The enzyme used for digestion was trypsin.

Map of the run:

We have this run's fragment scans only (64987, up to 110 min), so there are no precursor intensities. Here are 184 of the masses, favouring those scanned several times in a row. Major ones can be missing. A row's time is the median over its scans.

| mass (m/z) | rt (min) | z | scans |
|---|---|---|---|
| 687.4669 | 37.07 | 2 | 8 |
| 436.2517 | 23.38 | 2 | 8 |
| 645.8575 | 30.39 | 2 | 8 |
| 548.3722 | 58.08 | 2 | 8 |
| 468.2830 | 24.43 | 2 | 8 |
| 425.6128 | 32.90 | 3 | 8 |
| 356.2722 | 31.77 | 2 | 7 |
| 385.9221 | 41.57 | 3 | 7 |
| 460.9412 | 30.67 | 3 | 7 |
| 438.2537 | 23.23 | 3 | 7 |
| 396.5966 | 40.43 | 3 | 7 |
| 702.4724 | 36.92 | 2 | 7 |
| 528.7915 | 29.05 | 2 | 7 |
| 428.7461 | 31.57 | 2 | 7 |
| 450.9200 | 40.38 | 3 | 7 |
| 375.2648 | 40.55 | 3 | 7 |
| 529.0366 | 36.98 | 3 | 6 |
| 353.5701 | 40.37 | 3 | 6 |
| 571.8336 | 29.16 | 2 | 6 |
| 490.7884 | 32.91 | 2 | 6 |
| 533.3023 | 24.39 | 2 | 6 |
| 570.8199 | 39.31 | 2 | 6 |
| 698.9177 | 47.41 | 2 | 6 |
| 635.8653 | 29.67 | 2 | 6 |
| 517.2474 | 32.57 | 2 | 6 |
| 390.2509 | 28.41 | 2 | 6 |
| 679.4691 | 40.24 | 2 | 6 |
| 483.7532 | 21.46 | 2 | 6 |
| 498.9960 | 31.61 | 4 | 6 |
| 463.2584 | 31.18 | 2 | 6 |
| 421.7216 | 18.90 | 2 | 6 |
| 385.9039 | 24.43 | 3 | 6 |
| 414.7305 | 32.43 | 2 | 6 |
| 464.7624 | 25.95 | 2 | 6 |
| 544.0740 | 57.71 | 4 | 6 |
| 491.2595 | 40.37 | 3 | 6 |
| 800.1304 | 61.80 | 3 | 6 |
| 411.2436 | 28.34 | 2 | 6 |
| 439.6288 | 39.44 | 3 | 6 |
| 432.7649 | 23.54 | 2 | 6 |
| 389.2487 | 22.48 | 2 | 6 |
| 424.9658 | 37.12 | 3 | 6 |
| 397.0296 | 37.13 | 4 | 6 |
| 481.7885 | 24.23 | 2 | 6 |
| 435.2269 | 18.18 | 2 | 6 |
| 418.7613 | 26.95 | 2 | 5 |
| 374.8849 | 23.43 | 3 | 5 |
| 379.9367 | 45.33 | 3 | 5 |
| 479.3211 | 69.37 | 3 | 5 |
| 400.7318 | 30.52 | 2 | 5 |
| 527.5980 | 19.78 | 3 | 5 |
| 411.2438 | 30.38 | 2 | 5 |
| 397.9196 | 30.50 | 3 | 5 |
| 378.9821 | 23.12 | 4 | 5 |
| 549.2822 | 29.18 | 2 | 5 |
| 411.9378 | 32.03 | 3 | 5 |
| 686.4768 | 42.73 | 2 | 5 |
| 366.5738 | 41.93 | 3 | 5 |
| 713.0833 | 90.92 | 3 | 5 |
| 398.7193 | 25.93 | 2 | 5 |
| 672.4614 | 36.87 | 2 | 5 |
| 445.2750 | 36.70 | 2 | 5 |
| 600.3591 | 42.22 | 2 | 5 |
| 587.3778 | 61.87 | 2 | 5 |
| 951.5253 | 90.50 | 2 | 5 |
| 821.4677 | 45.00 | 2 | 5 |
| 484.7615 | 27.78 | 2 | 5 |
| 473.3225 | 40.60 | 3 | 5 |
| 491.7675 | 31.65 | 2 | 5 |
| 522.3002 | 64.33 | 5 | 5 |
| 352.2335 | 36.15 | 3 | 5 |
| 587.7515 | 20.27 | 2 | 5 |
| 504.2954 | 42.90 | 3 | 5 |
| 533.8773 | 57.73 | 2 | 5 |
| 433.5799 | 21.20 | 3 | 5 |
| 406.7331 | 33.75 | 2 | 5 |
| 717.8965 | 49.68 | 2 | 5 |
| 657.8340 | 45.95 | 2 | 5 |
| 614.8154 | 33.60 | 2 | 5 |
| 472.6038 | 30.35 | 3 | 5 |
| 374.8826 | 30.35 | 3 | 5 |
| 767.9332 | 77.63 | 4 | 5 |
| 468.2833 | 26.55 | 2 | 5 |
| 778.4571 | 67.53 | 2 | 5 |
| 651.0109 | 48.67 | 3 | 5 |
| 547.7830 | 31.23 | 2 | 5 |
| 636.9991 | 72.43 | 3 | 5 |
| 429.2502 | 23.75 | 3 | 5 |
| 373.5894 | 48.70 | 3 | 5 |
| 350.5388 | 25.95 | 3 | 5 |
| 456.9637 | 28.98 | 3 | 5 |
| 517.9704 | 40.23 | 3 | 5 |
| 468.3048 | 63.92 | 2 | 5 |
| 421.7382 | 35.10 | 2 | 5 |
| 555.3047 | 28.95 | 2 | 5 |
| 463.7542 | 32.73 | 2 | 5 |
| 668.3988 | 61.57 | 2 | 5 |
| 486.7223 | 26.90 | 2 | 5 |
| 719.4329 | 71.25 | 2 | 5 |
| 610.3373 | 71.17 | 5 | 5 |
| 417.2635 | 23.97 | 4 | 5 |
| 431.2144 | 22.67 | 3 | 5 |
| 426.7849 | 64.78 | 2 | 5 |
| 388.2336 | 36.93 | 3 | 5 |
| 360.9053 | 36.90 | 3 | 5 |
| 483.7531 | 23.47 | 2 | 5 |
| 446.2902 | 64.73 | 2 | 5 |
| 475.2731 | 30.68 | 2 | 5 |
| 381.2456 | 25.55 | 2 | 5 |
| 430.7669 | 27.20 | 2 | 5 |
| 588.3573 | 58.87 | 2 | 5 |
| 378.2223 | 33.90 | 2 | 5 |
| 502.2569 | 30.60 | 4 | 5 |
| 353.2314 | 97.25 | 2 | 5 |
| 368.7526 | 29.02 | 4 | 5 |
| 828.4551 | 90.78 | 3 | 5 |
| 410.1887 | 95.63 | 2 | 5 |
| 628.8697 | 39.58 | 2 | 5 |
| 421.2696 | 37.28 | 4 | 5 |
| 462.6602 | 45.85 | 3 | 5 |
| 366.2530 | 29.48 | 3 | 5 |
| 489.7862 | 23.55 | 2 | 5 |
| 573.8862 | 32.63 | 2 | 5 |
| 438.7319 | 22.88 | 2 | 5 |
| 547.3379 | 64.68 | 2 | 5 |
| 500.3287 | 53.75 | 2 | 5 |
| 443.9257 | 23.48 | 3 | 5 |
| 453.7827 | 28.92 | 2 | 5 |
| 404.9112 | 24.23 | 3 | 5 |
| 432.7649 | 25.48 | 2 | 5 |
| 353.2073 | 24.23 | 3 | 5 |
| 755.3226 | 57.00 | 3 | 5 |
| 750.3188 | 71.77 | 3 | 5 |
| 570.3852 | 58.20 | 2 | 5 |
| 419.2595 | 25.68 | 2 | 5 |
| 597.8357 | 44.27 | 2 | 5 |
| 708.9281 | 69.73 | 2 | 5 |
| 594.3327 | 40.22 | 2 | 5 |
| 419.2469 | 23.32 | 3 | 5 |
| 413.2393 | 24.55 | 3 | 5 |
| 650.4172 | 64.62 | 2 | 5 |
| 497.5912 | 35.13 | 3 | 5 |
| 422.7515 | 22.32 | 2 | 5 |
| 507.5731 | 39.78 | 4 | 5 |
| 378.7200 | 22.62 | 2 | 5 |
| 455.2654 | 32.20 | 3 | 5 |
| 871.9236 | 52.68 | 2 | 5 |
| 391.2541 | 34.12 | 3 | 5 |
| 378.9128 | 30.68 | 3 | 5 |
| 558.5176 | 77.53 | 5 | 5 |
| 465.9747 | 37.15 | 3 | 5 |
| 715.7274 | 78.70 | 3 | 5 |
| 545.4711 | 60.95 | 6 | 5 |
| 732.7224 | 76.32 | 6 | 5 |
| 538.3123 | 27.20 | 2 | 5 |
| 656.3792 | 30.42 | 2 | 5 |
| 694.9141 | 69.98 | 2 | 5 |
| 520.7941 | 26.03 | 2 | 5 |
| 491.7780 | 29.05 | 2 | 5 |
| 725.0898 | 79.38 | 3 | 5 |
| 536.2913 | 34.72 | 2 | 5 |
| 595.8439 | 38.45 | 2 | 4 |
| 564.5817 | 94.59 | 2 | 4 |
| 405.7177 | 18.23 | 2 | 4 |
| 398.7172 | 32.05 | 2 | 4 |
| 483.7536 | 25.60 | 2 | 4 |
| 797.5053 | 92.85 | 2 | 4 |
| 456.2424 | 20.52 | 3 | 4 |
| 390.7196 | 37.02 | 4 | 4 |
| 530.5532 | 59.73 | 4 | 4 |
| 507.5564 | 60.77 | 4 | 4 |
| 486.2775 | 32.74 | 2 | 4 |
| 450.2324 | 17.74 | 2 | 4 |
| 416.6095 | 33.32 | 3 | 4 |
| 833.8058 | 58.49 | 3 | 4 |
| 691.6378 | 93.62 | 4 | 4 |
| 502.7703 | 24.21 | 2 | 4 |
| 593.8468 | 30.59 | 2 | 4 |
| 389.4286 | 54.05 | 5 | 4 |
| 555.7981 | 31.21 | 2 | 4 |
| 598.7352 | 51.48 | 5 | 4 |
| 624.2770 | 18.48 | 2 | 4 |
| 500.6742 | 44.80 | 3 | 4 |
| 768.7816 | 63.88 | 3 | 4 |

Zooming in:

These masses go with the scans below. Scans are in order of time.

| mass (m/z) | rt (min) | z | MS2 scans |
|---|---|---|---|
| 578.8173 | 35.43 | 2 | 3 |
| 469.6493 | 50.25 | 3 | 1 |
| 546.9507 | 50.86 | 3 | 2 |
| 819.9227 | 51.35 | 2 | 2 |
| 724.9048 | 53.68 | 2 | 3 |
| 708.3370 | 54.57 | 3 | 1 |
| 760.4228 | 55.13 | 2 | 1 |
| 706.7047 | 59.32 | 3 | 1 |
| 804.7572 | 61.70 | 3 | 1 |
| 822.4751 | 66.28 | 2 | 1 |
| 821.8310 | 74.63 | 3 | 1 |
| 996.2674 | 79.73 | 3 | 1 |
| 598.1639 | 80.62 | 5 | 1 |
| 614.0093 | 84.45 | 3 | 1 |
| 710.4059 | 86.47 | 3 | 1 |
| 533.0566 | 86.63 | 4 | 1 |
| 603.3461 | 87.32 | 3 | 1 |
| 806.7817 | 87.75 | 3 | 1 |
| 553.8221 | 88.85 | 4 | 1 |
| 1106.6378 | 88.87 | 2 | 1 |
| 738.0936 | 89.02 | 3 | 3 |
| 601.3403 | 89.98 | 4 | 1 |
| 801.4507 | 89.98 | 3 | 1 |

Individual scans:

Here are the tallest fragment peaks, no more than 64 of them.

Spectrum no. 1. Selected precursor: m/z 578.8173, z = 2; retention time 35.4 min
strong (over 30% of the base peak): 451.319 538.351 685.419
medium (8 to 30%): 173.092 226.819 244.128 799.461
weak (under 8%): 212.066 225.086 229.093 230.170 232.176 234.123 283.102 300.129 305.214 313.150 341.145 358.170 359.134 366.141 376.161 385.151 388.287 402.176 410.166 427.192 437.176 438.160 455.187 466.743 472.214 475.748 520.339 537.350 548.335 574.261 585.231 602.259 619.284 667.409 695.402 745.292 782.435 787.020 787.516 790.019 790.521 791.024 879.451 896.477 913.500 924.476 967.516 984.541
Peak annotations: {"y(1) +K[TMTpro]": 451.319, "y(2) +S": 538.351, "y(3) +F": 685.419, "y(4) +N": 799.461, "y(5) +N": 913.500, "y(6) +A": 984.541, "b(2) +TA": 173.092, "b(3) +A": 244.128, "b(4) +N": 358.170, "b(5) +N": 472.214, "b(6) +F": 619.284, "y(2)-H2O": 520.339, "y(3)-H2O": 667.409, "y(4)-NH3": 782.435, "y(5)-NH3": 896.477, "y(6)-NH3": 967.516, "b(4)-NH3": 341.145, "b(5)-NH3": 455.187, "b(6)-NH3": 602.259, "NN internal": 229.093, "ANN internal": 300.129, "NNF internal": 376.161, "cleaved tag": 305.214}
Ranked matches: {"TAANNFSK[TMTpro]": "near certain"}

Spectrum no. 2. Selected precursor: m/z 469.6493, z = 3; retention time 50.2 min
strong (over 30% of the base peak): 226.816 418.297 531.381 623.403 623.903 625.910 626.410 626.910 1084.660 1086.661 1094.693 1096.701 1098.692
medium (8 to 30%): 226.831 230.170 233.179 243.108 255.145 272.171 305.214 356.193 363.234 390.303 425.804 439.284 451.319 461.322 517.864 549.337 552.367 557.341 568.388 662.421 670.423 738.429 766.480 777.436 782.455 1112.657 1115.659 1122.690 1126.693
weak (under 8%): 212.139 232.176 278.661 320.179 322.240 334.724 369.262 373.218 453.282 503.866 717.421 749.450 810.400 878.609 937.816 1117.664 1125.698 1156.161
Peak annotations: {"y(2) +PR": 272.171, "y(3) +T": 373.218, "y(5) +AI": 557.341, "y(6) +I": 670.423, "b(1)++ +[TMTpro]-K[TMTpro]": 369.262, "b(2)++ +I": 425.804, "b(3)++ +A": 461.322, "b(4)++ +I": 517.864, "b(5)++ +T": 568.388, "y(2)-NH3": 255.145, "y(3)-NH3": 356.193, "cleaved tag": 305.214}
Ranked matches: {"[TMTpro]-K[TMTpro]IAITPR": "very likely"}

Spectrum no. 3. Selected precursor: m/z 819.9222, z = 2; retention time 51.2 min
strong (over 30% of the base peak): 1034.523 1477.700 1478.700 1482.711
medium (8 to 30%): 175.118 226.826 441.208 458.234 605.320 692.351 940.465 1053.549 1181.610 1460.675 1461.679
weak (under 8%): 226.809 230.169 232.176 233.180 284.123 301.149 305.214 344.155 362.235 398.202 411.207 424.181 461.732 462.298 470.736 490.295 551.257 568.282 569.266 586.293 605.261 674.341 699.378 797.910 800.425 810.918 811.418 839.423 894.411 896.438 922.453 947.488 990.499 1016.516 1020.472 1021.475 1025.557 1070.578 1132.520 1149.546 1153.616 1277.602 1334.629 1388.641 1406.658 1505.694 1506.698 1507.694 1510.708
Peak annotations: {"y(1) +R": 175.118, "y(4) +PGE": 458.234, "y(5) +Q": 586.293, "y(6) +I": 699.378, "y(7) +T": 800.425, "y(8) +F": 947.488, "y(9) +S": 1034.523, "y(10) +D": 1149.546, "y(11) +Q": 1277.602, "b(1) +[TMTpro]-G": 362.235, "b(2) +Q": 490.295, "b(3) +D": 605.320, "b(4) +S": 692.351, "b(5) +F": 839.423, "b(6) +T": 940.465, "b(7) +I": 1053.549, "b(8) +Q": 1181.610, "y(3)-NH3": 344.155, "y(4)-NH3": 441.208, "y(5)-H2O": 568.282, "y(5)-NH3": 569.266, "y(9)-H2O": 1016.516, "y(10)-NH3": 1132.520, "b(4)-H2O": 674.341, "b(6)-H2O": 922.453, "a(2)": 462.298, "a(7)": 1025.557, "a(8)": 1153.616, "precursor-H2O++": 810.918, "PGE internal": 284.123, "cleaved tag": 305.214, "precursor-H2O++ isotope": 811.418}
Ranked matches: {"[TMTpro]-GQDSFTIQPGER": "near certain"}

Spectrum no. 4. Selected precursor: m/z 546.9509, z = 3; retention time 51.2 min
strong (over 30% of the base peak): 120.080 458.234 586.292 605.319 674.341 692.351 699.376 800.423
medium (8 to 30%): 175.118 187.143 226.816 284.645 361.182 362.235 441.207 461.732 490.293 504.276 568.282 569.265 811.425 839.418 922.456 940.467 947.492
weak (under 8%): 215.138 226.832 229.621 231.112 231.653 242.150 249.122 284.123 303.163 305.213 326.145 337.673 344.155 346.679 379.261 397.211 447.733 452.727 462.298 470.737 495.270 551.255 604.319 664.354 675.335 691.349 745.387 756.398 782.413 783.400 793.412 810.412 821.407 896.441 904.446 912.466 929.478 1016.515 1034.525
The same neutral mass as scan 3, in a different charge state and at about the same time. The peaks in common include that scan's b(6), y(1), y(4), y(5), y(6), y(7), y(8) and y(9).
Peak annotations: {"y(1) +R": 175.118, "y(3) +GE": 361.182, "y(4) +P": 458.234, "y(4)++": 229.621, "y(5) +Q": 586.292, "y(6) +I": 699.376, "y(7) +T": 800.423, "y(8) +F": 947.492, "y(9) +S": 1034.525, "b(1) +[TMTpro]-G": 362.235, "b(2) +Q": 490.293, "b(3) +D": 605.319, "b(4) +S": 692.351, "b(5) +F": 839.418, "b(6) +T": 940.467, "y(3)-NH3": 344.155, "y(4)-NH3": 441.207, "y(5)-H2O": 568.282, "y(5)-NH3": 569.265, "y(5)-H2O++": 284.645, "y(7)-H2O": 782.413, "y(7)-NH3": 783.400, "y(8)-H2O": 929.478, "y(9)-H2O": 1016.515, "b(4)-H2O": 674.341, "b(5)-H2O": 821.407, "b(6)-H2O": 922.456, "a(2)": 462.298, "a(4)": 664.354, "a(5)": 811.425, "a(6)": 912.466, "TI-CO internal": 187.143, "TI internal": 215.138, "FT-H2O internal": 231.112, "IQ internal": 242.150, "FT internal": 249.122, "PGE internal": 284.123, "immonium F": 120.080, "cleaved tag": 305.213}
Ranked matches: {"[TMTpro]-GQDSFTIQPGER": "near certain"}

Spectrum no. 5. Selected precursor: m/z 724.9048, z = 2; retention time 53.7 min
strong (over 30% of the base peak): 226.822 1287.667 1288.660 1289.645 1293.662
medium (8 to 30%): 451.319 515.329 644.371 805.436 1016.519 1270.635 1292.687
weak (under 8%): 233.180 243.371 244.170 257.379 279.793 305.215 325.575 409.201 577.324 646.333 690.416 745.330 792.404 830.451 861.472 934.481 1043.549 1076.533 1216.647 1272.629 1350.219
Peak annotations: {"y(4)": 515.329, "y(5) +E": 644.371, "y(9)": 1043.549, "b(3) +[TMTpro]-TGN": 577.324, "b(4) +L": 690.416, "b(5) +D": 805.436, "b(6) +E": 934.481, "b(7)-NH3": 1016.519, "cleaved tag": 305.215}
Ranked matches: {"[TMTpro]-TGNLDEVQIR": "near certain"}

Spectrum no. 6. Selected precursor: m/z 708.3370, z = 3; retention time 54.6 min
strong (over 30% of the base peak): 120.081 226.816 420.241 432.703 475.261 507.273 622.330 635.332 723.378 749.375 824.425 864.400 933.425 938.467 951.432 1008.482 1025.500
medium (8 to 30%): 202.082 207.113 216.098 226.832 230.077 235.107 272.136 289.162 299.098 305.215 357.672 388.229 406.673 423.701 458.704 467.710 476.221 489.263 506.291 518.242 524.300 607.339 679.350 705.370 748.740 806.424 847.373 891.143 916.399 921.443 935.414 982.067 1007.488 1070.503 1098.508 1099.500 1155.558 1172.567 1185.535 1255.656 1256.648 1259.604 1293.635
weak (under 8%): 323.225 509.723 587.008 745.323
Peak annotations: {"y(2) +NR": 289.162, "y(3) +V": 388.229, "y(4) +S": 475.261, "y(5) +F": 622.330, "y(6) +T": 723.378, "y(7) +T": 824.425, "y(8) +N": 938.467, "y(9) +S": 1025.500, "y(10) +F": 1172.567, "y(11) +S": 1259.604, "b(1) +[TMTpro]-D": 420.241, "b(2) +S": 507.273, "b(3) +Q": 635.332, "b(4) +N": 749.375, "b(5) +D": 864.400, "b(6) +S": 951.432, "b(7) +F": 1098.508, "b(8) +S": 1185.535, "y(2)-NH3": 272.136, "y(6)-H2O": 705.370, "y(8)-NH3": 921.443, "y(9)-H2O": 1007.488, "y(9)-NH3": 1008.482, "b(2)-H2O": 489.263, "b(5)-NH3": 847.373, "b(6)-H2O": 933.425, "a(3)": 607.339, "a(7)": 1070.503, "SN internal": 202.082, "SF-CO internal": 207.113, "SQ internal": 216.098, "ND internal": 230.077, "SF internal": 235.107, "immonium F": 120.081, "cleaved tag": 305.215}
Ranked matches: {"[TMTpro]-DSQNDSFSNTTFSVNR": "near certain"}

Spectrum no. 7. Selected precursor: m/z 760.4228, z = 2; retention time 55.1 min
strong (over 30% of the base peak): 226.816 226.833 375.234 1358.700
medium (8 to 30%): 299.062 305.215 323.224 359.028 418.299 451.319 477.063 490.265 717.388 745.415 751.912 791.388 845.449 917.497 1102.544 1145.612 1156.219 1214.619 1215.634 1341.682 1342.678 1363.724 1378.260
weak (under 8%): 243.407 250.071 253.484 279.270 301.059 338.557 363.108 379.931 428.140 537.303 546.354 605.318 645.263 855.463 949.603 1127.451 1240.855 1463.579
Peak annotations: {"y(3) +SLR": 375.234, "y(4) +D": 490.265, "y(6) +NI": 717.388, "y(7) +Q": 845.449, "y(9) +QE": 1102.544, "b(1) +[TMTpro]-L": 418.299, "b(2) +Q": 546.354, "b(5) +EQN": 917.497, "b(7) +ID": 1145.612, "b(8)-H2O": 1214.619, "b(8)-NH3": 1215.634, "precursor-NH3++": 751.912, "cleaved tag": 305.215}
Ranked matches: {"[TMTpro]-LQEQNIDSLR": "near certain"}

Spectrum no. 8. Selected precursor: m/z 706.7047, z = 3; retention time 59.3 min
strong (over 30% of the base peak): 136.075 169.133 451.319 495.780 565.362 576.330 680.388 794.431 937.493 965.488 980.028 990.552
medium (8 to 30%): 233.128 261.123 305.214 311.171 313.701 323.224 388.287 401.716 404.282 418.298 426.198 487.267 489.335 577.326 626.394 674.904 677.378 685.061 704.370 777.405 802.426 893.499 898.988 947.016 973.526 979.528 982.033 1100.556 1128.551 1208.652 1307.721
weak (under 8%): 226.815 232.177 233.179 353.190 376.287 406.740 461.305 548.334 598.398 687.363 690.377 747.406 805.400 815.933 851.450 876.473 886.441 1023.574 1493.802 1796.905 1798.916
Peak annotations: {"y(1) +K[TMTpro]": 451.319, "y(2) +N": 565.362, "y(3) +D": 680.388, "y(4) +N": 794.431, "y(5) +V": 893.499, "y(6) +P": 990.552, "y(6)++": 495.780, "b(1) +[TMTpro]-V": 404.282, "b(2) +G": 461.305, "b(3) +D": 576.330, "b(5) +EP": 802.426, "b(6) +Y": 965.488, "b(7) +Y": 1128.551, "y(4)-NH3": 777.405, "y(5)-NH3": 876.473, "y(6)-NH3": 973.526, "y(6)-NH3++": 487.267, "b(4)-H2O": 687.363, "a(1)": 376.287, "a(3)": 548.334, "a(6)": 937.493, "a(7)": 1100.556, "PY-CO internal": 233.128, "PY internal": 261.123, "PVN internal": 311.171, "PVND internal": 426.198, "immonium Y": 136.075, "cleaved tag": 305.214}
Ranked matches: {"[TMTpro]-VGDEPYYPVNDNK[TMTpro]": "near certain"}

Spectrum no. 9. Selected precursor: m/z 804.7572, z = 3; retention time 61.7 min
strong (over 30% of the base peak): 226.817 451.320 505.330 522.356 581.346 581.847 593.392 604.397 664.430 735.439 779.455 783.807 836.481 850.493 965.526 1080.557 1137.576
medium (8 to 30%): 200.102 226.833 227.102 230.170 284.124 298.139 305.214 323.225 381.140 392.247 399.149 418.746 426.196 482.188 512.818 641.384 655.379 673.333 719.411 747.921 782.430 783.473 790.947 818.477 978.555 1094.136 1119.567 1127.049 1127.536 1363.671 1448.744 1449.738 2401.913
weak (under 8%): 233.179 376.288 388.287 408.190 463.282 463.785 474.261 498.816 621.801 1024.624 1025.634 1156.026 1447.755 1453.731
Peak annotations: {"y(1) +K[TMTpro]": 451.320, "y(2) +A": 522.356, "y(3) +A": 593.392, "y(4) +A": 664.430, "y(5) +D": 779.455, "y(6) +A": 850.493, "y(7) +Q": 978.555, "b(1) +[TMTpro]-S": 392.247, "b(2) +I": 505.330, "b(3) +V": 604.397, "b(4) +M": 735.439, "b(5) +T": 836.481, "b(6) +E": 965.526, "b(7) +D": 1080.557, "b(8) +G": 1137.576, "b(10) +PE": 1363.671, "b(5)-H2O": 818.477, "b(8)-H2O": 1119.567, "AQ internal": 200.102, "PE internal": 227.102, "GPE internal": 284.124, "PEA internal": 298.139, "EDGP internal": 399.149, "PEAQ internal": 426.196, "cleaved tag": 305.214}
Ranked matches: {"[TMTpro]-SIVMTEDGPEAQADAAAK[TMTpro]": "near certain"}

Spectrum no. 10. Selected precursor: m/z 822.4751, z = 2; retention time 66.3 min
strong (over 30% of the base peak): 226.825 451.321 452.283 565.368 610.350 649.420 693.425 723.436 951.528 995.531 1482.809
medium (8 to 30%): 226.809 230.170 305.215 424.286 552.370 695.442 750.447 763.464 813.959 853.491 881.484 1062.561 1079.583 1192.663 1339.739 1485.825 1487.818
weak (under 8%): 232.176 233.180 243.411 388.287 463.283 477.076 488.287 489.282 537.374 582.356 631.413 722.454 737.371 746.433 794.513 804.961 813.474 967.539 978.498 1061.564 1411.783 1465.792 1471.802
Peak annotations: {"y(1) +K[TMTpro]": 451.321, "y(2) +T": 552.370, "y(3) +P": 649.420, "y(4) +N": 763.464, "y(6) +GM": 951.528, "y(7) +Q": 1079.583, "y(8) +I": 1192.663, "b(1) +[TMTpro]-F": 452.283, "b(2) +I": 565.368, "b(3) +Q": 693.425, "b(4) +G": 750.447, "b(5) +M": 881.484, "b(6) +N": 995.531, "y(3)-H2O": 631.413, "y(4)-NH3": 746.433, "y(7)-H2O": 1061.564, "y(7)-NH3": 1062.561, "b(6)-NH3": 978.498, "a(1)": 424.286, "a(2)": 537.374, "a(4)": 722.454, "a(5)": 853.491, "a(6)": 967.539, "precursor-H2O++": 813.474, "precursor-NH3++": 813.959, "cleaved tag": 305.215}
Ranked matches: {"[TMTpro]-FIQGMNPTK[TMTpro]": "near certain"}

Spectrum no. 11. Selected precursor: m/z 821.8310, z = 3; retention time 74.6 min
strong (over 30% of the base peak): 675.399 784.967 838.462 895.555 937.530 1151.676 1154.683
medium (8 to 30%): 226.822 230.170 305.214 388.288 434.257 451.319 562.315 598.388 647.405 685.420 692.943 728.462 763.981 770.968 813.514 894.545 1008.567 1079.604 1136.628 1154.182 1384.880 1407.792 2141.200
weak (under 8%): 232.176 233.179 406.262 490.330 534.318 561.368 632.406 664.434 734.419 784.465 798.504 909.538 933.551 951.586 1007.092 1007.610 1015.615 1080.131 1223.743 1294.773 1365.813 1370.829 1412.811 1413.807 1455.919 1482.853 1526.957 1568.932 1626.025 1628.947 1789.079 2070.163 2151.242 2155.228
Peak annotations: {"y(1) +K[TMTpro]": 451.319, "y(2) +F": 598.388, "y(3) +S": 685.420, "y(4) +L": 798.504, "y(5) +P": 895.555, "y(6)++ +K[TMTpro]": 664.434, "y(7) +G": 1384.880, "y(7)++": 692.943, "y(8) +A": 1455.919, "y(8)++": 728.462, "y(9) +A": 1526.957, "y(9)++": 763.981, "y(10) +V": 1626.025, "y(10)++": 813.514, "y(11) +Y": 1789.079, "y(12)++ +I": 951.586, "y(13)++ +Q": 1015.615, "b(1) +[TMTpro]-E": 434.257, "b(2) +Q": 562.315, "b(3) +I": 675.399, "b(4) +Y": 838.462, "b(5) +V": 937.530, "b(6) +A": 1008.567, "b(7) +A": 1079.604, "b(8) +G": 1136.628, "b(9) +K[TMTpro]": 1568.932, "b(9)++": 784.967, "b(12)++ +PLS": 933.551, "b(13)++ +F": 1007.092, "a(1)": 406.262, "a(2)": 534.318, "a(3)": 647.405, "a(5)": 909.538, "GK[TMTpro] internal": 490.330, "AGK[TMTpro] internal": 561.368, "AAGK[TMTpro] internal": 632.406, "cleaved tag": 305.214}
Ranked matches: {"[TMTpro]-EQIYVAAGK[TMTpro]PLSFK[TMTpro]": "near certain"}

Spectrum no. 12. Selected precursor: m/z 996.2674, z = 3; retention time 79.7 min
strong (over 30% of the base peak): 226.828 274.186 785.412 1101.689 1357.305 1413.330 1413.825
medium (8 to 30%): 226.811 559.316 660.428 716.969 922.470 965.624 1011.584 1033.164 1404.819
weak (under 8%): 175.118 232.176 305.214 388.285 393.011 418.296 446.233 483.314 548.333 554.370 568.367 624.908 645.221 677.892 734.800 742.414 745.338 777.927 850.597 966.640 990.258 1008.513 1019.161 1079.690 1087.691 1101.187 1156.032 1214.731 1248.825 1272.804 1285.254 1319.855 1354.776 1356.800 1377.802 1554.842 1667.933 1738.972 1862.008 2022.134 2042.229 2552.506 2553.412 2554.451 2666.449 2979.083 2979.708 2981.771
Peak annotations: {"y(1) +R": 175.118, "y(2) +V": 274.186, "y(4) +GD": 446.233, "y(5) +I": 559.316, "y(7) +PE": 785.412, "y(8) +H": 922.470, "y(9) +K[TMTpro]": 1354.776, "y(9)++": 677.892, "y(10)++ +E": 742.414, "y(11) +A": 1554.842, "y(11)++": 777.927, "y(12) +I": 1667.933, "y(13) +A": 1738.972, "y(16) +GLL": 2022.134, "y(16)++": 1011.584, "y(18)++ +K[TMTpro]D": 1285.254, "b(1) +[TMTpro]-L": 418.296, "b(2) +K[TMTpro]": 850.597, "b(3) +D": 965.624, "b(3)++": 483.314, "b(5)++ +GL": 568.367, "b(6) +L": 1248.825, "b(6)++": 624.908, "b(7) +A": 1319.855, "b(7)++": 660.428, "b(8)++ +I": 716.969, "b(11)++ +AEK[TMTpro]": 1033.164, "b(12)++ +H": 1101.689, "b(14)++ +PE": 1214.731, "b(17)++ +IGD": 1357.305, "precursor-H2O+++": 990.258, "K[TMTpro]D internal": 548.333, "cleaved tag": 305.214}
Ranked matches: {"[TMTpro]-LK[TMTpro]DGLLAIAEK[TMTpro]HPEIGDVR": "near certain"}

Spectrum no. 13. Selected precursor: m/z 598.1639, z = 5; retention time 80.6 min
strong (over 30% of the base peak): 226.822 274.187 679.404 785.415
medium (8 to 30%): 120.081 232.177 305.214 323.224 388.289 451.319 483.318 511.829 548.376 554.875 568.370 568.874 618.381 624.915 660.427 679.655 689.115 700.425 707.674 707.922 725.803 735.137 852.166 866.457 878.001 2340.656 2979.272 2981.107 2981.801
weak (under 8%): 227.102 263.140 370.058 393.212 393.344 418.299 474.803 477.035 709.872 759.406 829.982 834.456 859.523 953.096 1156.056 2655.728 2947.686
Same neutral mass as scan 12, at another charge. Shared peaks include scan 12's b(1), b(3)++, b(5)++, b(6)++, b(7)++, y(2) and y(7).
Peak annotations: {"y(2) +VR": 274.187, "y(7)": 785.415, "y(7)++": 393.212, "b(1) +[TMTpro]-L": 418.299, "b(3)++ +K[TMTpro]D": 483.318, "b(4)++ +G": 511.829, "b(5)++ +L": 568.370, "b(6)++ +L": 624.915, "b(7)++ +A": 660.427, "b(11)+++": 689.115, "b(3)-NH3++": 474.803, "cleaved tag": 305.214}
Ranked matches: {"[TMTpro]-LK[TMTpro]DGLLAIAEK[TMTpro]HPEIGDVR": "near certain"}

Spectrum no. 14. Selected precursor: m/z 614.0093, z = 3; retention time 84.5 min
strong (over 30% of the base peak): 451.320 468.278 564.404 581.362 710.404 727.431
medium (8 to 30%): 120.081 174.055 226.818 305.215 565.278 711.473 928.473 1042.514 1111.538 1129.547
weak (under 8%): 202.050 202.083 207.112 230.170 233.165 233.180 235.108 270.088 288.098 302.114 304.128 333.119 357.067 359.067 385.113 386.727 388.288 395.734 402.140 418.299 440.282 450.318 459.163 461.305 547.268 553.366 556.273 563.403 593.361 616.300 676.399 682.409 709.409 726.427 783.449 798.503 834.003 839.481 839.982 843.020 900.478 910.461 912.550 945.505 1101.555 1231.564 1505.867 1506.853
Peak annotations: {"y(1) +K[TMTpro]": 451.320, "y(2) +L": 564.404, "y(3) +F": 711.473, "y(4) +S": 798.503, "y(5) +N": 912.550, "b(1) +[TMTpro]-Y": 468.278, "b(2) +L": 581.362, "b(3) +E": 710.404, "b(4) +W[Dioxidation]": 928.473, "b(5) +N": 1042.514, "b(6) +S": 1129.547, "b(4)-H2O": 910.461, "b(6)-H2O": 1111.538, "a(1)": 440.282, "a(2)": 553.366, "a(3)": 682.409, "a(4)": 900.478, "a(6)": 1101.555, "NS internal": 202.083, "SF-CO internal": 207.112, "SF internal": 235.108, "W[Dioxidation]N internal": 333.119, "immonium F": 120.081, "cleaved tag": 305.215}
Ranked matches: {"[TMTpro]-YLEW[Dioxidation]NSFLK[TMTpro]": "very likely"}

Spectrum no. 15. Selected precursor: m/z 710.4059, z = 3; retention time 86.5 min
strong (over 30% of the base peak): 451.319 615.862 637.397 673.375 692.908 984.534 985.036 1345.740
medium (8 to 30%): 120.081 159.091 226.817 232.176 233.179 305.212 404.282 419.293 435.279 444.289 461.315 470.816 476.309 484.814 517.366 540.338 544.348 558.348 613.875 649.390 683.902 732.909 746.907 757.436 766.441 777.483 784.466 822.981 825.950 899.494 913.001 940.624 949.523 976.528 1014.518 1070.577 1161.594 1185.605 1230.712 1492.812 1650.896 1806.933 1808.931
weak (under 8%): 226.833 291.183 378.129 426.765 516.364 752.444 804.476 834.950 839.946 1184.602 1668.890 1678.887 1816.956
Peak annotations: {"y(1) +K[TMTpro]": 451.319, "y(2) +W": 637.397, "y(3) +F": 784.466, "y(4) +D": 899.494, "y(5) +D": 1014.518, "y(6) +F": 1161.594, "y(11)": 1668.890, "y(11)++": 834.950, "b(1) +[TMTpro]-R": 461.315, "b(5)++": 435.279, "b(6)++ +V": 484.814, "b(7)++ +F": 558.348, "b(8) +D": 1230.712, "b(8)++": 615.862, "b(9) +D": 1345.740, "b(9)++": 673.375, "b(10) +F": 1492.812, "b(10)++": 746.907, "b(11) +W": 1678.887, "b(11)++": 839.946, "y(11)-H2O": 1650.896, "y(11)-H2O++": 825.950, "b(5)-NH3++": 426.765, "FDD internal": 378.129, "immonium F": 120.081, "immonium W": 159.091, "cleaved tag": 305.212}
Ranked matches: {"[TMTpro]-RPPITVFDDFWK[TMTpro]": "near certain"}

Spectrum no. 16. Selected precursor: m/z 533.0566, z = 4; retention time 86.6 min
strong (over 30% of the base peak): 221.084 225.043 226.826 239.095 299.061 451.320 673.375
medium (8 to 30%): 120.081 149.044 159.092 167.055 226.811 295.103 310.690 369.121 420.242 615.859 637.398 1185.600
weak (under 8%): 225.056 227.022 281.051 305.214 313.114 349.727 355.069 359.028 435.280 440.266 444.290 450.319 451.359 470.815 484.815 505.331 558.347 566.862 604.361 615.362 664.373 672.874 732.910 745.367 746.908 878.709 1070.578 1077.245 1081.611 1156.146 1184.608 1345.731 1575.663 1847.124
The same neutral mass as scan 15, in a different charge state and at about the same time. Shared peaks include scan 15's b(6)++, b(7)++, b(8)++, b(9), b(9)++, b(10)++, y(1) and y(2).
Peak annotations: {"y(1) +K[TMTpro]": 451.320, "y(2) +W": 637.398, "b(5)++": 435.280, "b(6)++ +V": 484.815, "b(7)++ +F": 558.347, "b(8)++ +D": 615.859, "b(9) +D": 1345.731, "b(9)++": 673.375, "b(10)++ +F": 746.908, "y(2)-NH3++": 310.690, "b(9)-H2O++": 664.373, "immonium F": 120.081, "immonium W": 159.092, "cleaved tag": 305.214}
Ranked matches: {"[TMTpro]-RPPITVFDDFWK[TMTpro]": "near certain"}

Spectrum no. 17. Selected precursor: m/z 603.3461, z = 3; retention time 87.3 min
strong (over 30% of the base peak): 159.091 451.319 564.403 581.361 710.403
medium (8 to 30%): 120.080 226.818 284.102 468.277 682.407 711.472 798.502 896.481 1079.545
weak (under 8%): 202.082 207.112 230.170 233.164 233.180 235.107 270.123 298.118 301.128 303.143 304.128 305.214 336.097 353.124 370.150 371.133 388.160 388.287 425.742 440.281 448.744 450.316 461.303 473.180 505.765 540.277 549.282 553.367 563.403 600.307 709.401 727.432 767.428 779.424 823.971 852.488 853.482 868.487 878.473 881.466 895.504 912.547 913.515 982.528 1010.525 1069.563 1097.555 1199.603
Compared with scan 14, the neutral mass is about 31.99 Da lighter. Shared peaks include that scan's b(1), b(2), b(3), y(1), y(2), y(3), y(4) and y(5). Shifted by that mass: that scan's b(4) to 896.481, b(5) to 1010.525, b(6) to 1097.555.
Peak annotations: {"y(1) +K[TMTpro]": 451.319, "y(2) +L": 564.403, "y(3) +F": 711.472, "y(4) +S": 798.502, "y(5) +N": 912.547, "b(1) +[TMTpro]-Y": 468.277, "b(2) +L": 581.361, "b(3) +E": 710.403, "b(4) +W": 896.481, "b(5) +N": 1010.525, "b(6) +S": 1097.555, "b(4)-H2O": 878.473, "b(6)-H2O": 1079.545, "a(1)": 440.281, "a(2)": 553.367, "a(3)": 682.407, "a(4)": 868.487, "a(5)": 982.528, "a(6)": 1069.563, "NS internal": 202.082, "SF-CO internal": 207.112, "SF internal": 235.107, "WN internal": 301.128, "WNS-H2O internal": 370.150, "WNS internal": 388.160, "immonium F": 120.080, "immonium W": 159.091, "cleaved tag": 305.214}
Ranked matches: {"[TMTpro]-YLEWNSFLK[TMTpro]": "near certain"}

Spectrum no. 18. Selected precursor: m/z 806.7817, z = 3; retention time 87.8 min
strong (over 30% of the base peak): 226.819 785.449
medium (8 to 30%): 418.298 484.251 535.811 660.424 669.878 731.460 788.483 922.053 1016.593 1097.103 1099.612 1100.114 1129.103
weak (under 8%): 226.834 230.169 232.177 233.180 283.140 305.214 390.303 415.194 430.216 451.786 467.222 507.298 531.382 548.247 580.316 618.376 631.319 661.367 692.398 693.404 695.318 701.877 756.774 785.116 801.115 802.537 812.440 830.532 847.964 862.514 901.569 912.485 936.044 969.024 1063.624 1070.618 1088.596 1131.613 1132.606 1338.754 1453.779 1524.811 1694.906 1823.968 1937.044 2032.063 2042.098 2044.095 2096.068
Peak annotations: {"y(4)": 548.247, "y(5) +F": 695.318, "y(8)++ +QFK[TMTpro]": 701.877, "b(1) +[TMTpro]-I": 418.298, "b(2) +I": 531.382, "b(3) +E": 660.424, "b(4) +A": 731.460, "b(5) +V": 830.532, "b(6) +A": 901.569, "b(7) +D": 1016.593, "b(10)++ +QFK[TMTpro]": 862.514, "b(11)++ +F": 936.044, "y(4)-CH4SO": 484.251, "y(5)-CH4SO": 631.319, "y(6)-CH4SO": 1063.624, "y(8)-CH4SO": 1338.754, "y(8)-CH4SO++": 669.878, "y(9)-CH4SO": 1453.779, "y(10)-CH4SO": 1524.811, "y(12)-CH4SO": 1694.906, "y(13)-CH4SO": 1823.968, "y(14)-CH4SO": 1937.044, "a(1)": 390.303, "a(5)": 802.537, "precursor-CH4SO+++": 785.449, "cleaved tag": 305.214}
Ranked matches: {"[TMTpro]-IIEAVADQFK[TMTpro]FPM[Oxidation]ER": "near certain"}

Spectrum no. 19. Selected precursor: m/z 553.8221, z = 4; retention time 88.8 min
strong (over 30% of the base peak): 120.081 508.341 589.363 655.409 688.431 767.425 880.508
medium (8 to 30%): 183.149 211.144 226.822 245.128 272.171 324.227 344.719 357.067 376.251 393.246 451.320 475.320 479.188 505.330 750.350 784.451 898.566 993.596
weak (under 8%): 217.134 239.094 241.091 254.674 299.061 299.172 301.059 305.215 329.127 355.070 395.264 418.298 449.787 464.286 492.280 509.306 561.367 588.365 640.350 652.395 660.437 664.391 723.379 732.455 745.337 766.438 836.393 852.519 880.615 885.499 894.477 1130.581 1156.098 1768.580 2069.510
Peak annotations: {"y(1) +K[TMTpro]": 451.320, "y(2) +G": 508.341, "y(2)++": 254.674, "y(3) +F": 655.409, "y(4) +E": 784.451, "y(5) +T": 885.499, "y(7) +NM": 1130.581, "b(1) +[TMTpro]-A": 376.251, "b(2) +V": 475.320, "b(3) +N": 589.363, "b(4) +V": 688.431, "b(6) +PL": 898.566, "y(4)-H2O": 766.438, "y(4)-NH3": 767.425, "a(3)": 561.367, "a(4)": 660.437, "PL-CO internal": 183.149, "PL internal": 211.144, "LAN internal": 299.172, "PLL internal": 324.227, "PLLA internal": 395.264, "PLLAN internal": 509.306, "PLLANM internal": 640.350, "immonium F": 120.081, "cleaved tag": 305.215}
Ranked matches: {"[TMTpro]-AVNVPLLANMTEFGK[TMTpro]": "near certain"}

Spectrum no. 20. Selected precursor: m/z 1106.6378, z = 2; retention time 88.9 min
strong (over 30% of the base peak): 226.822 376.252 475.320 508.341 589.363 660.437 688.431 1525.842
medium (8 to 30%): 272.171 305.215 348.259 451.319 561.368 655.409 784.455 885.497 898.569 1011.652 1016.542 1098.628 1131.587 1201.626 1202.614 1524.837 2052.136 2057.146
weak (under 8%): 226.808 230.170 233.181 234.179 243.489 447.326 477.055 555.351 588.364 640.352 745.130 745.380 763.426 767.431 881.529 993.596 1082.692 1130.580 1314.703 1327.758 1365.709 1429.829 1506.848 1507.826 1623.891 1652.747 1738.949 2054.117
The same neutral mass as scan 19, at another charge and at about the same time. Shared peaks include scan 19's b(4), b(6), y(1), y(2), y(3), y(4), y(5) and y(7).
Peak annotations: {"y(1) +K[TMTpro]": 451.319, "y(2) +G": 508.341, "y(3) +F": 655.409, "y(4) +E": 784.455, "y(5) +T": 885.497, "y(6) +M": 1016.542, "y(7) +N": 1130.580, "y(8) +A": 1201.626, "y(9) +L": 1314.703, "y(11) +PL": 1524.837, "y(12) +V": 1623.891, "b(1) +[TMTpro]-A": 376.252, "b(2) +V": 475.320, "b(3) +N": 589.363, "b(4) +V": 688.431, "b(6) +PL": 898.569, "b(7) +L": 1011.652, "b(8) +A": 1082.692, "b(10) +NM": 1327.758, "y(4)-NH3": 767.431, "y(11)-NH3": 1507.826, "a(1)": 348.259, "a(2)": 447.326, "a(3)": 561.368, "a(4)": 660.437, "PLLANM internal": 640.352, "cleaved tag": 305.215}
Ranked matches: {"[TMTpro]-AVNVPLLANMTEFGK[TMTpro]": "near certain"}

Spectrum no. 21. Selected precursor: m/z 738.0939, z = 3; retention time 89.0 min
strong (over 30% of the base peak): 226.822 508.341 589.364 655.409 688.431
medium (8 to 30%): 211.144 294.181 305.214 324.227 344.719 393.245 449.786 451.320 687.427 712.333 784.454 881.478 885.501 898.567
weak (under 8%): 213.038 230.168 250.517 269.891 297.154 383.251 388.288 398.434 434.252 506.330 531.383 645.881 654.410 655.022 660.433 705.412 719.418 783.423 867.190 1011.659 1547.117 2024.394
Same neutral mass as scan 19, in a different charge state and at about the same time. Recurring here: scan 19's b(3), b(4), b(6), y(1), y(2), y(3), y(4) and y(5).
Peak annotations: {"y(1) +K[TMTpro]": 451.320, "y(2) +G": 508.341, "y(3) +F": 655.409, "y(4) +E": 784.454, "y(5) +T": 885.501, "b(3) +[TMTpro]-AVN": 589.364, "b(4) +V": 688.431, "b(6) +PL": 898.567, "b(7) +L": 1011.659, "y(5)-H2O++": 434.252, "a(4)": 660.433, "PL internal": 211.144, "PLL internal": 324.227, "cleaved tag": 305.214}
Ranked matches: {"[TMTpro]-AVNVPLLANMTEFGK[TMTpro]": "near certain"}

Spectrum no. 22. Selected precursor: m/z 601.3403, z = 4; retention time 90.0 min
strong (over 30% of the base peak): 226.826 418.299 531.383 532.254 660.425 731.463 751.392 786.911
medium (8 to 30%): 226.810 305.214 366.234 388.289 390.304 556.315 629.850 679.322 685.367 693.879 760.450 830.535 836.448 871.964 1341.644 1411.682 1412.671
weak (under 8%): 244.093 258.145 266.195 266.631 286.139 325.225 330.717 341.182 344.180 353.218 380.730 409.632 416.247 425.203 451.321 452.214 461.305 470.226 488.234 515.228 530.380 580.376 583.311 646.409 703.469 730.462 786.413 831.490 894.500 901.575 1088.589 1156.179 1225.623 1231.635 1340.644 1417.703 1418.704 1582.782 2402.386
Against scan 18, this peptide measures about 15.99 Da lighter. Recurring here: scan 18's b(1), b(2), b(3), b(4), b(5) and b(6). Shifted by that mass, divided by the ion's charge: scan 18's y(4) to 532.254, y(5) to 679.322, y(8)++ to 693.879.
Peak annotations: {"y(4)": 532.254, "y(4)++": 266.631, "y(5) +F": 679.322, "y(6)++ +K[TMTpro]": 556.315, "y(7)++ +F": 629.850, "y(8)++ +Q": 693.879, "y(9)++ +D": 751.392, "y(10)++ +A": 786.911, "y(11)++ +V": 836.448, "y(12)++ +A": 871.964, "b(1) +[TMTpro]-I": 418.299, "b(2) +I": 531.383, "b(3) +E": 660.425, "b(4) +A": 731.463, "b(5) +V": 830.535, "b(6) +A": 901.575, "y(4)-NH3": 515.228, "y(8)-NH3++": 685.367, "a(1)": 390.304, "a(4)": 703.469, "DQ internal": 244.093, "VAD internal": 286.139, "FK[TMTpro] internal": 580.376, "cleaved tag": 305.214}
Ranked matches: {"[TMTpro]-IIEAVADQFK[TMTpro]FPMER": "near certain"}

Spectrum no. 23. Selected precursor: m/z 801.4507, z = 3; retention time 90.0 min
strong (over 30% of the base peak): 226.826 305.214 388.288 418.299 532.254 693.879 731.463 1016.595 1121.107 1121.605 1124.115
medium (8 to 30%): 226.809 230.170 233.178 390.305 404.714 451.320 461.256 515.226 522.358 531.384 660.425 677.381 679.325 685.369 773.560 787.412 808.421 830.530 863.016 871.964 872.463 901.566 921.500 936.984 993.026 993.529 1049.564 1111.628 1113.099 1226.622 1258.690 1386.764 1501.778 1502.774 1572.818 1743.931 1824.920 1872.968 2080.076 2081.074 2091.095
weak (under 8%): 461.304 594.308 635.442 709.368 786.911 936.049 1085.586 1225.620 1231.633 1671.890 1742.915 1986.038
The same neutral mass as scan 22, at another charge and at about the same time. Recurring here: that scan's b(4), b(5), b(6), y(4), y(5), y(8)++, y(10)++ and y(12)++.
Peak annotations: {"y(4)": 532.254, "y(5) +F": 679.325, "y(6) +K[TMTpro]": 1111.628, "y(7) +F": 1258.690, "y(8)++ +Q": 693.879, "y(9) +D": 1501.778, "y(10) +A": 1572.818, "y(10)++": 786.911, "y(11) +V": 1671.890, "y(12) +A": 1742.915, "y(12)++": 871.964, "y(14)++ +IE": 993.026, "b(1) +[TMTpro]-I": 418.299, "b(2) +I": 531.384, "b(3) +E": 660.425, "b(4) +A": 731.463, "b(5) +V": 830.530, "b(6) +A": 901.566, "b(7) +D": 1016.595, "b(11)++": 936.049, "y(4)-NH3": 515.226, "y(8)-NH3++": 685.369, "a(1)": 390.305, "cleaved tag": 305.214, "y(10)++ isotope": 787.412, "y(12)++ isotope": 872.463, "y(9) isotope": 1502.774, "y(12) isotope": 1743.931}
Ranked matches: {"[TMTpro]-IIEAVADQFK[TMTpro]FPMER": "near certain"}

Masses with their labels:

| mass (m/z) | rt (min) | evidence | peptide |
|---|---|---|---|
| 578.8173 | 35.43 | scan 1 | TAANNFSK[TMTpro] |
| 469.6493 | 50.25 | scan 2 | [TMTpro]-K[TMTpro]IAITPR |
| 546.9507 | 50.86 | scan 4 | [TMTpro]-GQDSFTIQPGER |
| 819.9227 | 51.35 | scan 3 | [TMTpro]-GQDSFTIQPGER |
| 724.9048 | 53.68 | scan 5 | [TMTpro]-TGNLDEVQIR |
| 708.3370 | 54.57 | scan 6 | [TMTpro]-DSQNDSFSNTTFSVNR |
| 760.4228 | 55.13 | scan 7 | [TMTpro]-LQEQNIDSLR |
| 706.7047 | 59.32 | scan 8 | [TMTpro]-VGDEPYYPVNDNK[TMTpro] |
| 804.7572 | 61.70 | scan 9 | [TMTpro]-SIVMTEDGPEAQADAAAK[TMTpro] |
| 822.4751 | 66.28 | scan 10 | [TMTpro]-FIQGMNPTK[TMTpro] |
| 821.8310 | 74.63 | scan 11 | [TMTpro]-EQIYVAAGK[TMTpro]PLSFK[TMTpro] |
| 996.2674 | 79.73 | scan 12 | [TMTpro]-LK[TMTpro]DGLLAIAEK[TMTpro]HPEIGDVR |
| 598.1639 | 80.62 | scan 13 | [TMTpro]-LK[TMTpro]DGLLAIAEK[TMTpro]HPEIGDVR |
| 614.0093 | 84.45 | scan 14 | [TMTpro]-YLEW[Dioxidation]NSFLK[TMTpro] |
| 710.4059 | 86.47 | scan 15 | [TMTpro]-RPPITVFDDFWK[TMTpro] |
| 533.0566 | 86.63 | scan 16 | [TMTpro]-RPPITVFDDFWK[TMTpro] |
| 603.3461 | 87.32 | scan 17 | [TMTpro]-YLEWNSFLK[TMTpro] |
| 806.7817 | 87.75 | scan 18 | [TMTpro]-IIEAVADQFK[TMTpro]FPM[Oxidation]ER |
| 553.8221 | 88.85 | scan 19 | [TMTpro]-AVNVPLLANMTEFGK[TMTpro] |
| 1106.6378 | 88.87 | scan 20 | [TMTpro]-AVNVPLLANMTEFGK[TMTpro] |
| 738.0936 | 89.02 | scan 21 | [TMTpro]-AVNVPLLANMTEFGK[TMTpro] |
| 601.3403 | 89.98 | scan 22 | [TMTpro]-IIEAVADQFK[TMTpro]FPMER |
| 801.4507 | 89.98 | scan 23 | [TMTpro]-IIEAVADQFK[TMTpro]FPMER |